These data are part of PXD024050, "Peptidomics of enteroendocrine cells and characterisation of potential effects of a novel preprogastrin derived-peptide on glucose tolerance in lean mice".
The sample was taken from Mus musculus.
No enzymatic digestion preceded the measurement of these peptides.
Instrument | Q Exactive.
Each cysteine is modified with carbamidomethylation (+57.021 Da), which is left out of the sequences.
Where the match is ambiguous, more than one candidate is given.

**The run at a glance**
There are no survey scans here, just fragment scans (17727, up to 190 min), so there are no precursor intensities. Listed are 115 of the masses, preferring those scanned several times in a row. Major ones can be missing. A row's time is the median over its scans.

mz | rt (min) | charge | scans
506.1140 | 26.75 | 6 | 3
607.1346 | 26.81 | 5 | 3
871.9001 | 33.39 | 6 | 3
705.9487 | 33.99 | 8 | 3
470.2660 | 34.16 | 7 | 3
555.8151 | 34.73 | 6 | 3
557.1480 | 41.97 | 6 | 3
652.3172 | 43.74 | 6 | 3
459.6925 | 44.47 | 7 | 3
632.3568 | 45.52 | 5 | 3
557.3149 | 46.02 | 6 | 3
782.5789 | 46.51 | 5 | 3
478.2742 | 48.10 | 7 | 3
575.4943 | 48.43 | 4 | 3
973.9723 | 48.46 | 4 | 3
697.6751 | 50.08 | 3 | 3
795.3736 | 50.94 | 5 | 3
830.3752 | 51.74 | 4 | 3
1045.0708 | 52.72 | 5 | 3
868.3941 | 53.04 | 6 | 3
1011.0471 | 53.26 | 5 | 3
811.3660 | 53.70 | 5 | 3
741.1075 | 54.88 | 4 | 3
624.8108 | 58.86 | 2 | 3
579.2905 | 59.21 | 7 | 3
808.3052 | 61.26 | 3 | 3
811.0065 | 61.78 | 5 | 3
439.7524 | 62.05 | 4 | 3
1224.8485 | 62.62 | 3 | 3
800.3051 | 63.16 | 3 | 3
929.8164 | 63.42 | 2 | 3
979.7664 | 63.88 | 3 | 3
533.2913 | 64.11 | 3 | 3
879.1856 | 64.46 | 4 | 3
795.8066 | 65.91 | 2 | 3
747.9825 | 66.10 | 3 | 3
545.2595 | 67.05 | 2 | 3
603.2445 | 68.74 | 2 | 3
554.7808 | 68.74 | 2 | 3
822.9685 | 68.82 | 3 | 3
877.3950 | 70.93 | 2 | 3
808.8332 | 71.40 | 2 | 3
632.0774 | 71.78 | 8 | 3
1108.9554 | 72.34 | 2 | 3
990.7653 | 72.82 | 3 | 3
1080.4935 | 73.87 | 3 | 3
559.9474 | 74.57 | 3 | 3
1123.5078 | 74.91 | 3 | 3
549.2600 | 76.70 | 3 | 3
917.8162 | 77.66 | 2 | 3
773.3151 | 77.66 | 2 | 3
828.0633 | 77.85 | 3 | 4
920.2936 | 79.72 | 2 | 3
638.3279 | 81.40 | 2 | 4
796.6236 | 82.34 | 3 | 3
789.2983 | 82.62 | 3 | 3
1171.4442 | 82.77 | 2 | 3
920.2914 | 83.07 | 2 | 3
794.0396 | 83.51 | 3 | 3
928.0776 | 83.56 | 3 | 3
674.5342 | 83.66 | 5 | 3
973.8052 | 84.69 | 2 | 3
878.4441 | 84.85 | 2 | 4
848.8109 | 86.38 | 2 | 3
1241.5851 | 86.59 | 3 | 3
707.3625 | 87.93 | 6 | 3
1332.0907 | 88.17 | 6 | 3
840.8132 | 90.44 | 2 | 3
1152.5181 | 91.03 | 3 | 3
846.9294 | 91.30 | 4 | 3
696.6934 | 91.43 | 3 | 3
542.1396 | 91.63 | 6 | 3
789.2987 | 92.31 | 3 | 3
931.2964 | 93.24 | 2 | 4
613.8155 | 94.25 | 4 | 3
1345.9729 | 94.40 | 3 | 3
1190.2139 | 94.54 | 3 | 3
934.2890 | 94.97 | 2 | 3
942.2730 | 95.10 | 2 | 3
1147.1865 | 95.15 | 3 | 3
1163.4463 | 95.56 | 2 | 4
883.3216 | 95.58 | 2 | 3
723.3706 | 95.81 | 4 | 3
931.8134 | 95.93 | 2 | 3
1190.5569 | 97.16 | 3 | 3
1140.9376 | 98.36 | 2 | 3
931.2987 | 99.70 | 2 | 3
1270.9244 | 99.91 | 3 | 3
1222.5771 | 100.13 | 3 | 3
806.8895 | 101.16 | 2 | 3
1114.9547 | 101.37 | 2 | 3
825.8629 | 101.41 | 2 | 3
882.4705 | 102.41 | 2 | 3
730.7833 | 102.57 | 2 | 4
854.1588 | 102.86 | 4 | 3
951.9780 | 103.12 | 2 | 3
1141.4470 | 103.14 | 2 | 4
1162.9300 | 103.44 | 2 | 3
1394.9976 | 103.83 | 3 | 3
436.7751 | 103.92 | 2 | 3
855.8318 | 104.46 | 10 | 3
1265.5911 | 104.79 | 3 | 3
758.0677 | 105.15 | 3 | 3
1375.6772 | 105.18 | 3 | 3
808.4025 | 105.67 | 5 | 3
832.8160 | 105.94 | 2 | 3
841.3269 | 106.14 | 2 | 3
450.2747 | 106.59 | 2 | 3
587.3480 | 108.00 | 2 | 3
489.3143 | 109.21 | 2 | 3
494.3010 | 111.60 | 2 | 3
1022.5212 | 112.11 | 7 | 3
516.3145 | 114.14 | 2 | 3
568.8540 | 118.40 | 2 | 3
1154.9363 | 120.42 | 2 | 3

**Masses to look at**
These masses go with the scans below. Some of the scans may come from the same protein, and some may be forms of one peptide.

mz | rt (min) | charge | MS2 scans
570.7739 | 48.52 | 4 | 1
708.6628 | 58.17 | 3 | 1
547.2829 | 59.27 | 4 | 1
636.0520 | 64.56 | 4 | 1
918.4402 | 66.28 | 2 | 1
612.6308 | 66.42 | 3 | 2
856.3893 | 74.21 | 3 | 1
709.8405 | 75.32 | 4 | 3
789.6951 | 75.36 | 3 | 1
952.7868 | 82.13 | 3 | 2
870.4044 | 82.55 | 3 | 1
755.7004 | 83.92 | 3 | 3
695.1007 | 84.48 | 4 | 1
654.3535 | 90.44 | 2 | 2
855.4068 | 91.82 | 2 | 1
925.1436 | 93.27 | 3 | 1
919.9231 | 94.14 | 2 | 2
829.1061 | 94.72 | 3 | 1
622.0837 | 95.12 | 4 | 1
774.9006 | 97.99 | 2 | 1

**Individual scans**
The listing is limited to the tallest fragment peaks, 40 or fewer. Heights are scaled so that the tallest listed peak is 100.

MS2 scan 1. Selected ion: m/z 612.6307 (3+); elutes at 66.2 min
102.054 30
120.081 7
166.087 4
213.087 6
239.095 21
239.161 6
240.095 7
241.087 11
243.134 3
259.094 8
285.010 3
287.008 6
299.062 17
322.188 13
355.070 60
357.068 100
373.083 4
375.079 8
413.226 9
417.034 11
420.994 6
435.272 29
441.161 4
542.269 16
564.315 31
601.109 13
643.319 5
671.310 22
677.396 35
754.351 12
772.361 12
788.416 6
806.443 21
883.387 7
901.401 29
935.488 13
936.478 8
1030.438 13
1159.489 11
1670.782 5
Best candidate: RGQAEETEEELEIRF
Confidence: almost certain
Not ruled out: n/a
Source protein: Appetite-regulating hormone (Ghrl, Q9EQX0)
Peak labels: 166.09: y1 +F, 322.19: y2 +R, 435.27: y3 +I, 564.32: y4 +E, 677.40: y5 +L, 806.44: y6 +E, 935.49: y7 +E, 413.23: b4, 542.27: b5 +E, 671.31: b6 +E, 772.36: b7 +T, 901.40: b8 +E, 1030.44: b9 +E, 1159.49: b10 +E, 1670.78: b14, 754.35: b7-H2O, 883.39: b8-H2O, 643.32: a6, 243.13: internal EL, 259.09: internal EE, 102.05: E immonium, 120.08: F immonium

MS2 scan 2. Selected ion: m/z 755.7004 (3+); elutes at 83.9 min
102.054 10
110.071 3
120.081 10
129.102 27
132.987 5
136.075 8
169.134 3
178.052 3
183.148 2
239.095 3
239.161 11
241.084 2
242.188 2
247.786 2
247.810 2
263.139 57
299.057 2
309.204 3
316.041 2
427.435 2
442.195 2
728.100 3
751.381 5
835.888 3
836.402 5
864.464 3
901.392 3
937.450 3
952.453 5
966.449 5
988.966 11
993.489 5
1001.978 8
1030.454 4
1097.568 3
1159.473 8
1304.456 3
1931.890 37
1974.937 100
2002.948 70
Relative to scan 1, this peptide measures about 429.21 Da heavier. Shared peaks include that scan's b8 and b10. Shifted by that mass: scan 1's y2 to 751.38 (y6 here), y3 to 864.46 (y7 here).
Best candidate: RGQAEETEEELEIRFNAPF
Confidence: highly likely
Not ruled out: n/a
Source protein: Appetite-regulating hormone (Ghrl, Q9EQX0)
Peak labels: 263.14: y2 +PF, 751.38: y6, 864.46: y7 +I, 901.39: b8, 1159.47: b10 +EE, 835.89: b14++, 1931.89: b16 +FN, 966.45: b16++, 442.20: b8-H2O++, 102.05: E immonium, 120.08: F immonium

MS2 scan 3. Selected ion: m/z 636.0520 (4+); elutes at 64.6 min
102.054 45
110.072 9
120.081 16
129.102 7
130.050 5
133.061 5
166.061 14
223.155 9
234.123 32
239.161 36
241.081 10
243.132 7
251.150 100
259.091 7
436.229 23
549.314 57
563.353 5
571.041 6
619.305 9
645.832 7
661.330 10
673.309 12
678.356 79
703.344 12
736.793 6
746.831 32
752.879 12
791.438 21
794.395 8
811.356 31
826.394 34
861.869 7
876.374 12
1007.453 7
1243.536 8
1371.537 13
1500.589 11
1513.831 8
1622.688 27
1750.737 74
Best candidate: LHPEDRGQAEETEEELEIRFN
Confidence: highly likely
Not ruled out: n/a
Source protein: Appetite-regulating hormone (Ghrl, Q9EQX0)
Peak labels: 133.06: y1 +N, 436.23: y3 +RF, 549.31: y4 +I, 678.36: y5 +E, 791.44: y6 +L, 251.15: b2 +LH, 746.83: b13++, 811.36: b14++ +E, 1750.74: b15 +E, 661.33: y5-NH3, 673.31: b12-H2O++, 223.16: a2, 241.08: internal EE-H2O, 243.13: internal EL, 259.09: internal EE, 102.05: E immonium, 110.07: H immonium, 120.08: F immonium

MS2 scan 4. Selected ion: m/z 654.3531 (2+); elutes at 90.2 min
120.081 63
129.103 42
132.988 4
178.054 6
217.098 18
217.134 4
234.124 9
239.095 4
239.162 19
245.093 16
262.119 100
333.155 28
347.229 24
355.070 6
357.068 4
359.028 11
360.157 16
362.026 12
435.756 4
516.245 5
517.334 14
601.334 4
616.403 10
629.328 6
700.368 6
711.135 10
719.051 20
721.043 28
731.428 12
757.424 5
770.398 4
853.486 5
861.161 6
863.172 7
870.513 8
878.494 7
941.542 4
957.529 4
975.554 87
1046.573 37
Best candidate: FNAPFDVGIKLS
Confidence: almost certain
Not ruled out: n/a
Source protein: Appetite-regulating hormone (Ghrl, Q9EQX0)
Peak labels: 347.23: y3 +KLS, 517.33: y5 +GI, 616.40: y6 +V, 731.43: y7 +D, 878.49: y8 +F, 975.55: y9 +P, 262.12: b2 +FN, 333.16: b3 +A, 957.53: y9-H2O, 245.09: b2-NH3, 234.12: a2, 360.16: internal PFD, 516.25: internal PFDVG, 629.33: internal PFDVGI, 120.08: F immonium

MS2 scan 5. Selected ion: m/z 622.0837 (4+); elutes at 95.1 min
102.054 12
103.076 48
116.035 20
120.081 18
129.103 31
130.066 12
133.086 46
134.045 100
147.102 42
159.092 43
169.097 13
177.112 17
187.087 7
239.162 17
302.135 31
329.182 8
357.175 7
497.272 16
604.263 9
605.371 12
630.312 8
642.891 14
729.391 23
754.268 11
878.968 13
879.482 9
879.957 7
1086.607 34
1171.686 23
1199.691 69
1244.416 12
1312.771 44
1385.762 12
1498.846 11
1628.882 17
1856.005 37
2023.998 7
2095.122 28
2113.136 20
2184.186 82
Best candidate: GRALGKFLQDILWEEVKEAPAD
Confidence: highly likely
Not ruled out: n/a
Source protein: Appetite-regulating hormone (Ghrl, Q9EQX0)
Peak labels: 134.05: y1 +D, 302.14: y3 +PA, 630.31: y6 +KEA, 729.39: y7 +V, 1086.61: b10, 1199.69: b11 +I, 1312.77: b12 +L, 1498.85: b13 +W, 878.97: b15++ +EE, 1856.01: b16 +V, 2113.14: b18 +KE, 2184.19: b19 +A, 116.04: y1-H2O, 2095.12: b18-H2O, 169.10: internal AP, 329.18: internal KEA, 357.18: internal LQD, 102.05: E immonium, 120.08: F immonium, 159.09: W immonium

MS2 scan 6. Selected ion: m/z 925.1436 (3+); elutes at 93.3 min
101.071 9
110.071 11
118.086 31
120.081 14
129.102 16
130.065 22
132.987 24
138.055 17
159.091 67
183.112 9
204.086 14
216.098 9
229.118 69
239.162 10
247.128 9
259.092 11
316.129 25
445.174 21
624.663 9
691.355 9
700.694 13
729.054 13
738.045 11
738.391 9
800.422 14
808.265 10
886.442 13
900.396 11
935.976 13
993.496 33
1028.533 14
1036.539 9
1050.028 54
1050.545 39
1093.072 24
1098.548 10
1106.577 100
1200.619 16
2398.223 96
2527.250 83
Best candidate: SGAQYQQHGRALGKFLQDILWEEV
Confidence: highly likely
Not ruled out: n/a
Source protein: Appetite-regulating hormone (Ghrl, Q9EQX0)
Peak labels: 118.09: y1 +V, 247.13: y2 +E, 216.10: b3 +SGA, 900.40: b8, 935.98: b17++, 993.50: b18++ +D, 1050.03: b19++ +I, 1106.58: b20++ +L, 2398.22: b21 +W, 2527.25: b22 +E, 229.12: y2-H2O, 259.09: internal EE, 316.13: internal WE, 101.07: Q immonium, 110.07: H immonium, 120.08: F immonium, 159.09: W immonium

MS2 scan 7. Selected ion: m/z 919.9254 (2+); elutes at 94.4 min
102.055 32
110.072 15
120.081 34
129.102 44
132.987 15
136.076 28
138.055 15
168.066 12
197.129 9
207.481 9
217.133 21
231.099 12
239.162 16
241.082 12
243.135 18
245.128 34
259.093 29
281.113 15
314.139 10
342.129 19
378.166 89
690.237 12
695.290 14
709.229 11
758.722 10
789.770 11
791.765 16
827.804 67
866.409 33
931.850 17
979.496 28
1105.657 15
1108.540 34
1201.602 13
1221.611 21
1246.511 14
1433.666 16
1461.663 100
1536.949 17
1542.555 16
Best candidate: ETEEELEIRFNAPFD
Confidence: almost certain
Not ruled out: n/a
Source protein: Appetite-regulating hormone (Ghrl, Q9EQX0)
Peak labels: 281.11: y2 +FD, 378.17: y3 +P, 866.41: y7, 979.50: y8 +I, 1108.54: y9 +E, 1221.61: y10 +L, 231.10: b2 +ET, 1461.66: b12, 342.13: b3-H2O, 102.06: a1, 217.13: internal PF-CO, 241.08: internal EE-H2O, 243.14: internal EL, 245.13: internal PF, 259.09: internal EE, 120.08: F immonium

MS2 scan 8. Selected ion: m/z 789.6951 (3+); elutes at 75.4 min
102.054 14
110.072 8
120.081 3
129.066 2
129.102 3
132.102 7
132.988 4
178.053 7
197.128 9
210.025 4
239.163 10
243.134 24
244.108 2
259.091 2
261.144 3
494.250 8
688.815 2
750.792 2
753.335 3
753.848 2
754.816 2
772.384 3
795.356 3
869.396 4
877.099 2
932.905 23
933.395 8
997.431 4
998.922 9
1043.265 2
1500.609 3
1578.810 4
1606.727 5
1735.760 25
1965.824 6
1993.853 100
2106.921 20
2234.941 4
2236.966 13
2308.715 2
Best candidate: GWLHPEDRGQAEETEEELEI
Confidence: almost certain
Not ruled out: n/a
Source protein: Appetite-regulating hormone (Ghrl, Q9EQX0)
Peak labels: 132.10: y1 +I, 261.14: y2 +E, 244.11: b2 +GW, 494.25: b4 +LH, 688.82: b12++, 753.34: b13++ +E, 1606.73: b14 +T, 1735.76: b15 +E, 932.91: b16++ +E, 1993.85: b17 +E, 997.43: b17++, 2106.92: b18 +L, 243.13: y2-H2O, 795.36: b14-NH3++, 259.09: internal EE, 102.05: E immonium, 110.07: H immonium

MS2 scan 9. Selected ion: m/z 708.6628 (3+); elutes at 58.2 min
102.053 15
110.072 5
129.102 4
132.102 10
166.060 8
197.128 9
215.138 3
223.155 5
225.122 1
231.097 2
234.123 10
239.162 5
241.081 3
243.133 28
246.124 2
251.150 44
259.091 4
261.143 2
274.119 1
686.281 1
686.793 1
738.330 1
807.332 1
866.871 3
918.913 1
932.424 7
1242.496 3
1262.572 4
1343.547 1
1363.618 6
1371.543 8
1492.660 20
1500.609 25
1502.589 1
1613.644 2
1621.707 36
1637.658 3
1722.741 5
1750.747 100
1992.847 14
Relative to scan 8, this peptide measures about 243.10 Da lighter. Recurring here: scan 8's y1 and y2. Shifted by that mass: that scan's b4 to 251.15 (b2 here), b14 to 1363.62 (b12 here), b15 to 1492.66 (b13 here), b17 to 1750.75 (b15 here).
Best candidate: LHPEDRGQAEETEEELEI
Confidence: highly likely
Not ruled out: n/a
Source protein: Appetite-regulating hormone (Ghrl, Q9EQX0)
Peak labels: 132.10: y1 +I, 261.14: y2 +E, 251.15: b2 +LH, 1262.57: b11, 1363.62: b12 +T, 1492.66: b13 +E, 1621.71: b14 +E, 1750.75: b15 +E, 932.42: b16++ +L, 243.13: y2-H2O, 866.87: b15-H2O++, 223.16: a2, 1722.74: a15, 231.10: internal ET, 241.08: internal EE-H2O, 259.09: internal EE, 110.07: H immonium

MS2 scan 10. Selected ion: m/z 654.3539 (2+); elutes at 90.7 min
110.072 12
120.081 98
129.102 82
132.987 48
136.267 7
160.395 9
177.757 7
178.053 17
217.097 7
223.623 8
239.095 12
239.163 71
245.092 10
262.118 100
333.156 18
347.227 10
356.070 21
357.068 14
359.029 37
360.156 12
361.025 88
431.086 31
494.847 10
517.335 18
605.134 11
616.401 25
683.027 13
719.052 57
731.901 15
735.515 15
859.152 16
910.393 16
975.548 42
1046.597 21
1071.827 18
Same precursor as scan 4. Recurring here: that scan's b2, b3, y3, y5, y6 and y9.
Best candidate: FNAPFDVGIKLS
Confidence: highly likely
Not ruled out: n/a
Source protein: Appetite-regulating hormone (Ghrl, Q9EQX0)
Peak labels: 347.23: y3 +KLS, 517.34: y5 +GI, 616.40: y6 +V, 975.55: y9 +PFD, 1046.60: y10 +A, 262.12: b2 +FN, 333.16: b3 +A, 245.09: b2-NH3, 360.16: internal PFD, 120.08: F immonium

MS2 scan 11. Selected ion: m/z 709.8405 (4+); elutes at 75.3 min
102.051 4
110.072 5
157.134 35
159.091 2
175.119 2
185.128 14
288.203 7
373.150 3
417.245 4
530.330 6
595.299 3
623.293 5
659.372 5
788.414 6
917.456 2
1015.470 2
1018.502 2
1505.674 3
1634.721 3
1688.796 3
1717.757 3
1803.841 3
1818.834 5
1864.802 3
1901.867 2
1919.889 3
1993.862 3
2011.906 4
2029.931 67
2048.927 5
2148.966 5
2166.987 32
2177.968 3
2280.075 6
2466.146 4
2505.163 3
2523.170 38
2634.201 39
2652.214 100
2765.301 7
Best candidate: ALEGWLHPEDRGQAEETEEELEIR
Confidence: almost certain
Not ruled out: n/a
Source protein: Appetite-regulating hormone (Ghrl, Q9EQX0)
Peak labels: 175.12: y1 +R, 288.20: y2 +I, 417.25: y3 +E, 530.33: y4 +L, 659.37: y5 +E, 788.41: y6 +E, 917.46: y7 +E, 1018.50: y8 +T, 1688.80: y14, 1803.84: y15 +D, 2029.93: y17 +PE, 1015.47: y17++, 2166.99: y18 +H, 2280.08: y19 +L, 2466.15: y20 +W, 2523.17: y21 +G, 2652.21: y22 +E, 2765.30: y23 +L, 185.13: b2 +AL, 1818.83: b16, 1919.89: b17 +T, 2048.93: b18 +E, 2177.97: b19 +E, 2011.91: y17-H2O, 2148.97: y18-H2O, 2505.16: y21-H2O, 2634.20: y22-H2O, 1901.87: b17-H2O, 157.13: a2, 373.15: internal EGW, 110.07: H immonium, 159.09: W immonium

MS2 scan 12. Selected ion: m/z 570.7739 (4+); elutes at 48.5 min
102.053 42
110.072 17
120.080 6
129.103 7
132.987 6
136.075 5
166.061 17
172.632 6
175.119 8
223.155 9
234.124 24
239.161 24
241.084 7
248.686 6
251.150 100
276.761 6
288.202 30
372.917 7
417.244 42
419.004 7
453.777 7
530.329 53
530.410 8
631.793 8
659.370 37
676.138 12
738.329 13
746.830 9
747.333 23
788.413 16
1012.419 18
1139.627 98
Compared with scan 9, the neutral mass is about 156.10 Da heavier. Shared peaks include scan 9's b2. Shifted by that mass: that scan's y1 to 288.20 (y2 here), y2 to 417.24 (y3 here).
Best candidate: LHPEDRGQAEETEEELEIR
Confidence: highly likely
Not ruled out: n/a
Source protein: Appetite-regulating hormone (Ghrl, Q9EQX0)
Peak labels: 175.12: y1 +R, 288.20: y2 +I, 417.24: y3 +E, 530.33: y4 +L, 659.37: y5 +E, 788.41: y6 +E, 251.15: b2 +LH, 631.79: b11++, 746.83: b13++ +TE, 738.33: b13-NH3++, 223.16: a2, 110.07: H immonium

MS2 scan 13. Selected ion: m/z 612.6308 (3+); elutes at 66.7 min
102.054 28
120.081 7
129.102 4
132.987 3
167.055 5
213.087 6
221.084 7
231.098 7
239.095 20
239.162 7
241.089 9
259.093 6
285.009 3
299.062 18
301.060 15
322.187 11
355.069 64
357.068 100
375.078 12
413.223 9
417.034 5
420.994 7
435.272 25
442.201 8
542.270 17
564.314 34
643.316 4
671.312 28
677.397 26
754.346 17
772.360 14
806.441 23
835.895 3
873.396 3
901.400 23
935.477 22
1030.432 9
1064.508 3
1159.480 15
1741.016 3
Same precursor as scan 1. The peaks in common include that scan's b9, b10, y2, y3, y4, y5, y6 and y7.
Best candidate: RGQAEETEEELEIRF
Confidence: almost certain
Not ruled out: n/a
Source protein: Appetite-regulating hormone (Ghrl, Q9EQX0)
Peak labels: 322.19: y2 +RF, 435.27: y3 +I, 564.31: y4 +E, 677.40: y5 +L, 806.44: y6 +E, 935.48: y7 +E, 1064.51: y8 +E, 413.22: b4, 542.27: b5 +E, 671.31: b6 +E, 772.36: b7 +T, 901.40: b8 +E, 1030.43: b9 +E, 1159.48: b10 +E, 835.90: b14++, 754.35: b7-H2O, 442.20: b8-H2O++, 643.32: a6, 213.09: internal ET-H2O, 231.10: internal ET, 259.09: internal EE, 102.05: E immonium, 120.08: F immonium

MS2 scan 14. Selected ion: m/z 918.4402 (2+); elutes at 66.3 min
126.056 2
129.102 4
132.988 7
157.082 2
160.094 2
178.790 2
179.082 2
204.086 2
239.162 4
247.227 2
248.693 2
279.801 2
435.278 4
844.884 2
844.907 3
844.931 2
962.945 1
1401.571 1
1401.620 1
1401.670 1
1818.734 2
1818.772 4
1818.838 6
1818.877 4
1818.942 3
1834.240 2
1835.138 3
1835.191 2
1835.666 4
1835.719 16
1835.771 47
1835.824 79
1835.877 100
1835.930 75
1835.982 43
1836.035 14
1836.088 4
Best candidate: KKERNTDQATM[Oxidation]PDNTA
Confidence: about even
Not ruled out: n/a
Peak labels: none made

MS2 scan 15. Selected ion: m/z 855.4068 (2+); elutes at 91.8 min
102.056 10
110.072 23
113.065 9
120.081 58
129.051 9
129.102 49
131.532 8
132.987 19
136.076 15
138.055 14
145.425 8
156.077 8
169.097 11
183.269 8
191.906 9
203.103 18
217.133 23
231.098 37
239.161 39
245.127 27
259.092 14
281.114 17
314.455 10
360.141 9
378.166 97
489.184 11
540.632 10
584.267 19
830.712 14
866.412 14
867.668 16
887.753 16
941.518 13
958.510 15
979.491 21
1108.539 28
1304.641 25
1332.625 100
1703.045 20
Relative to scan 7, the neutral mass is about 129.04 Da lighter. The peaks in common include that scan's y2, y3, y7, y8 and y9. Moved by the same mass: that scan's b12 to 1332.63 (b11 here).
Best candidate: TEEELEIRFNAPFD
Confidence: almost certain
Not ruled out: n/a
Source protein: Appetite-regulating hormone (Ghrl, Q9EQX0)
Peak labels: 281.11: y2 +FD, 378.17: y3 +P, 866.41: y7, 979.49: y8 +I, 1108.54: y9 +E, 231.10: b2 +TE, 360.14: b3 +E, 489.18: b4 +E, 1332.63: b11, 584.27: b5-H2O, 203.10: a2, 1304.64: a11, 169.10: internal AP, 217.13: internal PF-CO, 245.13: internal PF, 259.09: internal EE, 102.06: E immonium, 120.08: F immonium

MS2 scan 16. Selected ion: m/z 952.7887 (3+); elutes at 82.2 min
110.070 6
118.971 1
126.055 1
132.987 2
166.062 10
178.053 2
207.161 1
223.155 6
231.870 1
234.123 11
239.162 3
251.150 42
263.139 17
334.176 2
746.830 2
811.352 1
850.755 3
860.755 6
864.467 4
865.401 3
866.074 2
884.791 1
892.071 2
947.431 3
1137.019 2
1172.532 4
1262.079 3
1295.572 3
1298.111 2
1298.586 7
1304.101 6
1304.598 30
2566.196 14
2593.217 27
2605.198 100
Relative to scan 3, the neutral mass is about 315.17 Da heavier. Shared peaks include scan 3's b2, b13++ and b14++. Moved by the same mass: that scan's y4 to 864.47 (y7 here).
Best candidate: LHPEDRGQAEETEEELEIRFNAPF
Confidence: highly likely
Not ruled out: n/a
Source protein: Appetite-regulating hormone (Ghrl, Q9EQX0)
Peak labels: 263.14: y2 +PF, 334.18: y3 +A, 864.47: y7, 251.15: b2 +LH, 746.83: b13++, 811.35: b14++ +E, 1262.08: b21++, 223.16: a2, 110.07: H immonium

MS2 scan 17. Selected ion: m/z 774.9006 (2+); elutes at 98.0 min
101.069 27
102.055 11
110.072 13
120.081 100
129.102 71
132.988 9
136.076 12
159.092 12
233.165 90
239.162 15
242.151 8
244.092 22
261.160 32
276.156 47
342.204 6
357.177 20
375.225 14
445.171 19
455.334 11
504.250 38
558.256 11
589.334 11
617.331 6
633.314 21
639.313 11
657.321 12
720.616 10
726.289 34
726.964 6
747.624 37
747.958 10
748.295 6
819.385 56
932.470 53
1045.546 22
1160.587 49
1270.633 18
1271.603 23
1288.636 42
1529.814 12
Best candidate: FLQDILWEEVKE
Confidence: almost certain
Not ruled out: n/a
Source protein: Appetite-regulating hormone (Ghrl, Q9EQX0)
Peak labels: 276.16: y2 +KE, 375.23: y3 +V, 633.31: y5 +EE, 819.39: y6 +W, 932.47: y7 +L, 1160.59: y9 +DI, 1288.64: y10 +Q, 261.16: b2 +FL, 504.25: b4 +QD, 617.33: b5 +I, 1045.55: b8 +LWE, 1270.63: y10-H2O, 1271.60: y10-NH3, 233.17: a2, 589.33: a5, 242.15: internal LQ, 244.09: internal QD, 342.20: internal DIL, 357.18: internal LQD, 445.17: internal WEE, 558.26: internal LWEE, 102.06: E immonium, 120.08: F immonium, 159.09: W immonium

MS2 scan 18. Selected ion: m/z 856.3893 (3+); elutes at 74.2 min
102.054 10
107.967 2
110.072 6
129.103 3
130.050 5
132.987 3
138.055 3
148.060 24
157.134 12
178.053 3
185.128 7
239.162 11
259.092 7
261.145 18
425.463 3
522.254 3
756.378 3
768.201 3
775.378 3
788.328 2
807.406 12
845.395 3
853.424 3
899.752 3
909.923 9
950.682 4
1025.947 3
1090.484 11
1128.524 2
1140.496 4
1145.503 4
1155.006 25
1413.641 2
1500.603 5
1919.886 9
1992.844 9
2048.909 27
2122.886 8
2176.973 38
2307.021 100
Compared with scan 11, the neutral mass is about 269.19 Da lighter. Shared peaks include scan 11's b2, b17 and b18. Shifted by that mass: scan 11's y3 to 148.06 (y1 here), y4 to 261.15 (y2 here).
Best candidate: ALEGWLHPEDRGQAEETEEELE
Confidence: highly likely
Not ruled out: n/a
Source protein: Appetite-regulating hormone (Ghrl, Q9EQX0)
Peak labels: 148.06: y1 +E, 261.15: y2 +L, 185.13: b2 +AL, 807.41: b7, 845.40: b15++, 909.92: b16++ +E, 1919.89: b17 +T, 2048.91: b18 +E, 2307.02: b20 +EE, 130.05: y1-H2O, 1090.48: y18-NH3++, 1145.50: b20-NH3++, 157.13: a2, 259.09: internal EE, 102.05: E immonium, 110.07: H immonium

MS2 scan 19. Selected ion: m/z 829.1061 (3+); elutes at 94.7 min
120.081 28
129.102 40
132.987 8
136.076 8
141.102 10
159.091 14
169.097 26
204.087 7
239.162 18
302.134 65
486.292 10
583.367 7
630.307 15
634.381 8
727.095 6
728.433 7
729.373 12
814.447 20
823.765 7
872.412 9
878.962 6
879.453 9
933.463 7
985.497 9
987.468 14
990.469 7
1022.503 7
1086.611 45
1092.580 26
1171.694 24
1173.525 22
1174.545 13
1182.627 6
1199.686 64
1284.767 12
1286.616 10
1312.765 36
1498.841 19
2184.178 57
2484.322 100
The same neutral mass as scan 5, in a different charge state and at about the same time. Recurring here: scan 5's b10, b11, b12, b13, b15++, b19, y3 and y6.
Best candidate: GRALGKFLQDILWEEVKEAPAD
Confidence: highly likely
Not ruled out: n/a
Source protein: Appetite-regulating hormone (Ghrl, Q9EQX0)
Peak labels: 302.13: y3 +PAD, 630.31: y6 +KEA, 729.37: y7 +V, 987.47: y9 +EE, 1173.53: y10 +W, 1286.62: y11 +L, 583.37: b6, 486.29: b9++ +FLQ, 1086.61: b10 +D, 1199.69: b11 +I, 1312.77: b12 +L, 1498.84: b13 +W, 814.45: b14++ +E, 878.96: b15++ +E, 2184.18: b19, 1092.58: b19++, 1171.69: a11, 1284.77: a12, 141.10: internal AP-CO, 169.10: internal AP, 120.08: F immonium, 159.09: W immonium

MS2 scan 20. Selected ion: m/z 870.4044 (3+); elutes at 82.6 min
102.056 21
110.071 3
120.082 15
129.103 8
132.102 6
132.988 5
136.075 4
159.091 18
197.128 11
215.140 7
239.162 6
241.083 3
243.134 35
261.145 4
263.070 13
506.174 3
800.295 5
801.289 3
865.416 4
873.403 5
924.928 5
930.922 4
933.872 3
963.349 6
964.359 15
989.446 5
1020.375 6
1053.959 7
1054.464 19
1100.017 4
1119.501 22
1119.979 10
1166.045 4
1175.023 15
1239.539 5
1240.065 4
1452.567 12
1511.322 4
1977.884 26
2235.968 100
Compared with scan 8, this peptide measures about 242.13 Da heavier. The peaks in common include scan 8's y1 and y2. Shifted by that mass, divided by the ion's charge: scan 8's b15 to 1977.88 (b17 here), b16++ to 1053.96 (b18++ here), b17 to 2235.97 (b19 here).
Best candidate: LEGWLHPEDRGQAEETEEELEI
Confidence: highly likely
Not ruled out: n/a
Source protein: Appetite-regulating hormone (Ghrl, Q9EQX0)
Peak labels: 132.10: y1 +I, 261.15: y2 +E, 243.13: b2 +LE, 924.93: b16++, 1977.88: b17 +E, 989.45: b17++, 1053.96: b18++ +E, 2235.97: b19 +E, 1175.02: b20++ +L, 1239.54: b21++ +E, 1240.07: y21-NH3++, 865.42: b15-H2O++, 1166.05: b20-H2O++, 215.14: a2, 102.06: E immonium, 110.07: H immonium, 159.09: W immonium

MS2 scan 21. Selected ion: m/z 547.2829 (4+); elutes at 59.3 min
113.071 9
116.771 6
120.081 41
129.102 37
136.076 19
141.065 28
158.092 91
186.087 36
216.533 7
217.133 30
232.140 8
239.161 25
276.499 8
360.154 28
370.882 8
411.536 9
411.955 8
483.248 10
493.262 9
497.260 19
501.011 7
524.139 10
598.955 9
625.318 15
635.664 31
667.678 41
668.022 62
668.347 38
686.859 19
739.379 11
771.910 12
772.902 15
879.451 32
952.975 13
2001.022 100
Best candidate: NAPFDVGIKLSGAQYQQHGR
Confidence: highly likely
Not ruled out: n/a
Source protein: Appetite-regulating hormone (Ghrl, Q9EQX0)
Peak labels: 232.14: y2 +GR, 497.26: y4 +QH, 625.32: y5 +Q, 686.86: y12++, 771.91: y14++ +GI, 2001.02: y18, 667.68: y18+++, 501.01: y18++++, 186.09: b2 +NA, 772.90: b15-NH3++, 158.09: a2, 360.15: internal PFD, 120.08: F immonium, 136.08: Y immonium

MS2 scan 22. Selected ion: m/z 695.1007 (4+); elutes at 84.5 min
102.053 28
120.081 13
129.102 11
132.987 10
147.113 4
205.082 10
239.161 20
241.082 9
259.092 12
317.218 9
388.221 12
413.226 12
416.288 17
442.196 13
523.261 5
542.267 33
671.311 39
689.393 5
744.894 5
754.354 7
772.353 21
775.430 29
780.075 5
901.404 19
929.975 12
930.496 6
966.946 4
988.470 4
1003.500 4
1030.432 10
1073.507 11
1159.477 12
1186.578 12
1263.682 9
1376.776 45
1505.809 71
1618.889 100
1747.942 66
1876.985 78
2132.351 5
Against scan 2, this peptide measures about 512.29 Da heavier. Shared peaks include scan 2's b8 and b10. Shifted by that mass: scan 2's y2 to 775.43 (y7 here), y6 to 1263.68 (y11 here), y7 to 1376.78 (y12 here).
Best candidate: RGQAEETEEELEIRFNAPFDVGIK
Confidence: almost certain
Not ruled out: n/a
Source protein: Appetite-regulating hormone (Ghrl, Q9EQX0)
Peak labels: 147.11: y1 +K, 317.22: y3 +GI, 416.29: y4 +V, 775.43: y7 +PFD, 388.22: y7++, 1263.68: y11, 1376.78: y12 +I, 1505.81: y13 +E, 1618.89: y14 +L, 1747.94: y15 +E, 1876.99: y16 +E, 1003.50: y17++ +E, 413.23: b4, 542.27: b5 +E, 671.31: b6 +E, 772.35: b7 +T, 901.40: b8 +E, 1030.43: b9 +E, 1159.48: b10 +E, 129.10: y1-H2O, 744.89: y13-NH3++, 929.98: y16-H2O++, 930.50: y16-NH3++, 754.35: b7-H2O, 442.20: b8-H2O++, 241.08: internal EE-H2O, 259.09: internal EE, 120.08: F immonium

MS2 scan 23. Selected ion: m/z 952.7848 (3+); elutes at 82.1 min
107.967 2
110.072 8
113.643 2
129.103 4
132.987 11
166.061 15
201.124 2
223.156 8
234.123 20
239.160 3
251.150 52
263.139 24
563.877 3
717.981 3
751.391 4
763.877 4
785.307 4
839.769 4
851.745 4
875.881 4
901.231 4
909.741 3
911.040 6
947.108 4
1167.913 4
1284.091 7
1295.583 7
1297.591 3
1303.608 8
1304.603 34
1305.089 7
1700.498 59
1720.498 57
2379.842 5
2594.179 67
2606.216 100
Best candidate: LHPEDRGQAEETEEELEIRFNAPF
Confidence: about even
Not ruled out: n/a
Source protein: Appetite-regulating hormone (Ghrl, Q9EQX0), if the peptide is right
Peak labels: 263.14: y2 +PF, 751.39: y6, 2606.22: y22, 1303.61: y22++, 251.15: b2 +LH, 875.88: b15++, 2594.18: b22, 1297.59: b22++, 223.16: a2, 947.11: p-NH3+++, 110.07: H immonium

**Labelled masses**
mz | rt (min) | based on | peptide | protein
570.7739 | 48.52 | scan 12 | LHPEDRGQAEETEEELEIR | Ghrl
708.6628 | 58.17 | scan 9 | LHPEDRGQAEETEEELEI | Ghrl
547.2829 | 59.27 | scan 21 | NAPFDVGIKLSGAQYQQHGR | Ghrl
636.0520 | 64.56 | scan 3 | LHPEDRGQAEETEEELEIRFN | Ghrl
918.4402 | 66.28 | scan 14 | KKERNTDQATM[Oxidation]PDNTA (uncertain) | -
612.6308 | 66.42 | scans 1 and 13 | RGQAEETEEELEIRF | Ghrl
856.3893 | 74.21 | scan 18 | ALEGWLHPEDRGQAEETEEELE | Ghrl
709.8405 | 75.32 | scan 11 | ALEGWLHPEDRGQAEETEEELEIR | Ghrl
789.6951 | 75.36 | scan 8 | GWLHPEDRGQAEETEEELEI | Ghrl
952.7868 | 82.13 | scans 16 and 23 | LHPEDRGQAEETEEELEIRFNAPF | Ghrl
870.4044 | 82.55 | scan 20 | LEGWLHPEDRGQAEETEEELEI | Ghrl
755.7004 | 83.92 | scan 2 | RGQAEETEEELEIRFNAPF | Ghrl
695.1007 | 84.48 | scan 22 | RGQAEETEEELEIRFNAPFDVGIK | Ghrl
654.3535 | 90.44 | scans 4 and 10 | FNAPFDVGIKLS | Ghrl
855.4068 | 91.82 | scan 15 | TEEELEIRFNAPFD | Ghrl
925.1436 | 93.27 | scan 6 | SGAQYQQHGRALGKFLQDILWEEV | Ghrl
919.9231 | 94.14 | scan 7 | ETEEELEIRFNAPFD | Ghrl
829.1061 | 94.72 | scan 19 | GRALGKFLQDILWEEVKEAPAD | Ghrl
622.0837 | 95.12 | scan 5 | GRALGKFLQDILWEEVKEAPAD | Ghrl
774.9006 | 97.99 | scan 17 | FLQDILWEEVKE | Ghrl

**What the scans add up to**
- Scans 1, 2, 3, 4, 5, 6, 7, 8, 9, 10, 11, 12, 13, 15, 16, 17, 18, 19, 20, 21 and 22: 18 peptides of Appetite-regulating hormone (Ghrl, Q9EQX0). These scans cover residues 52-116 of its 117 residues. Scan 23 may belong here too.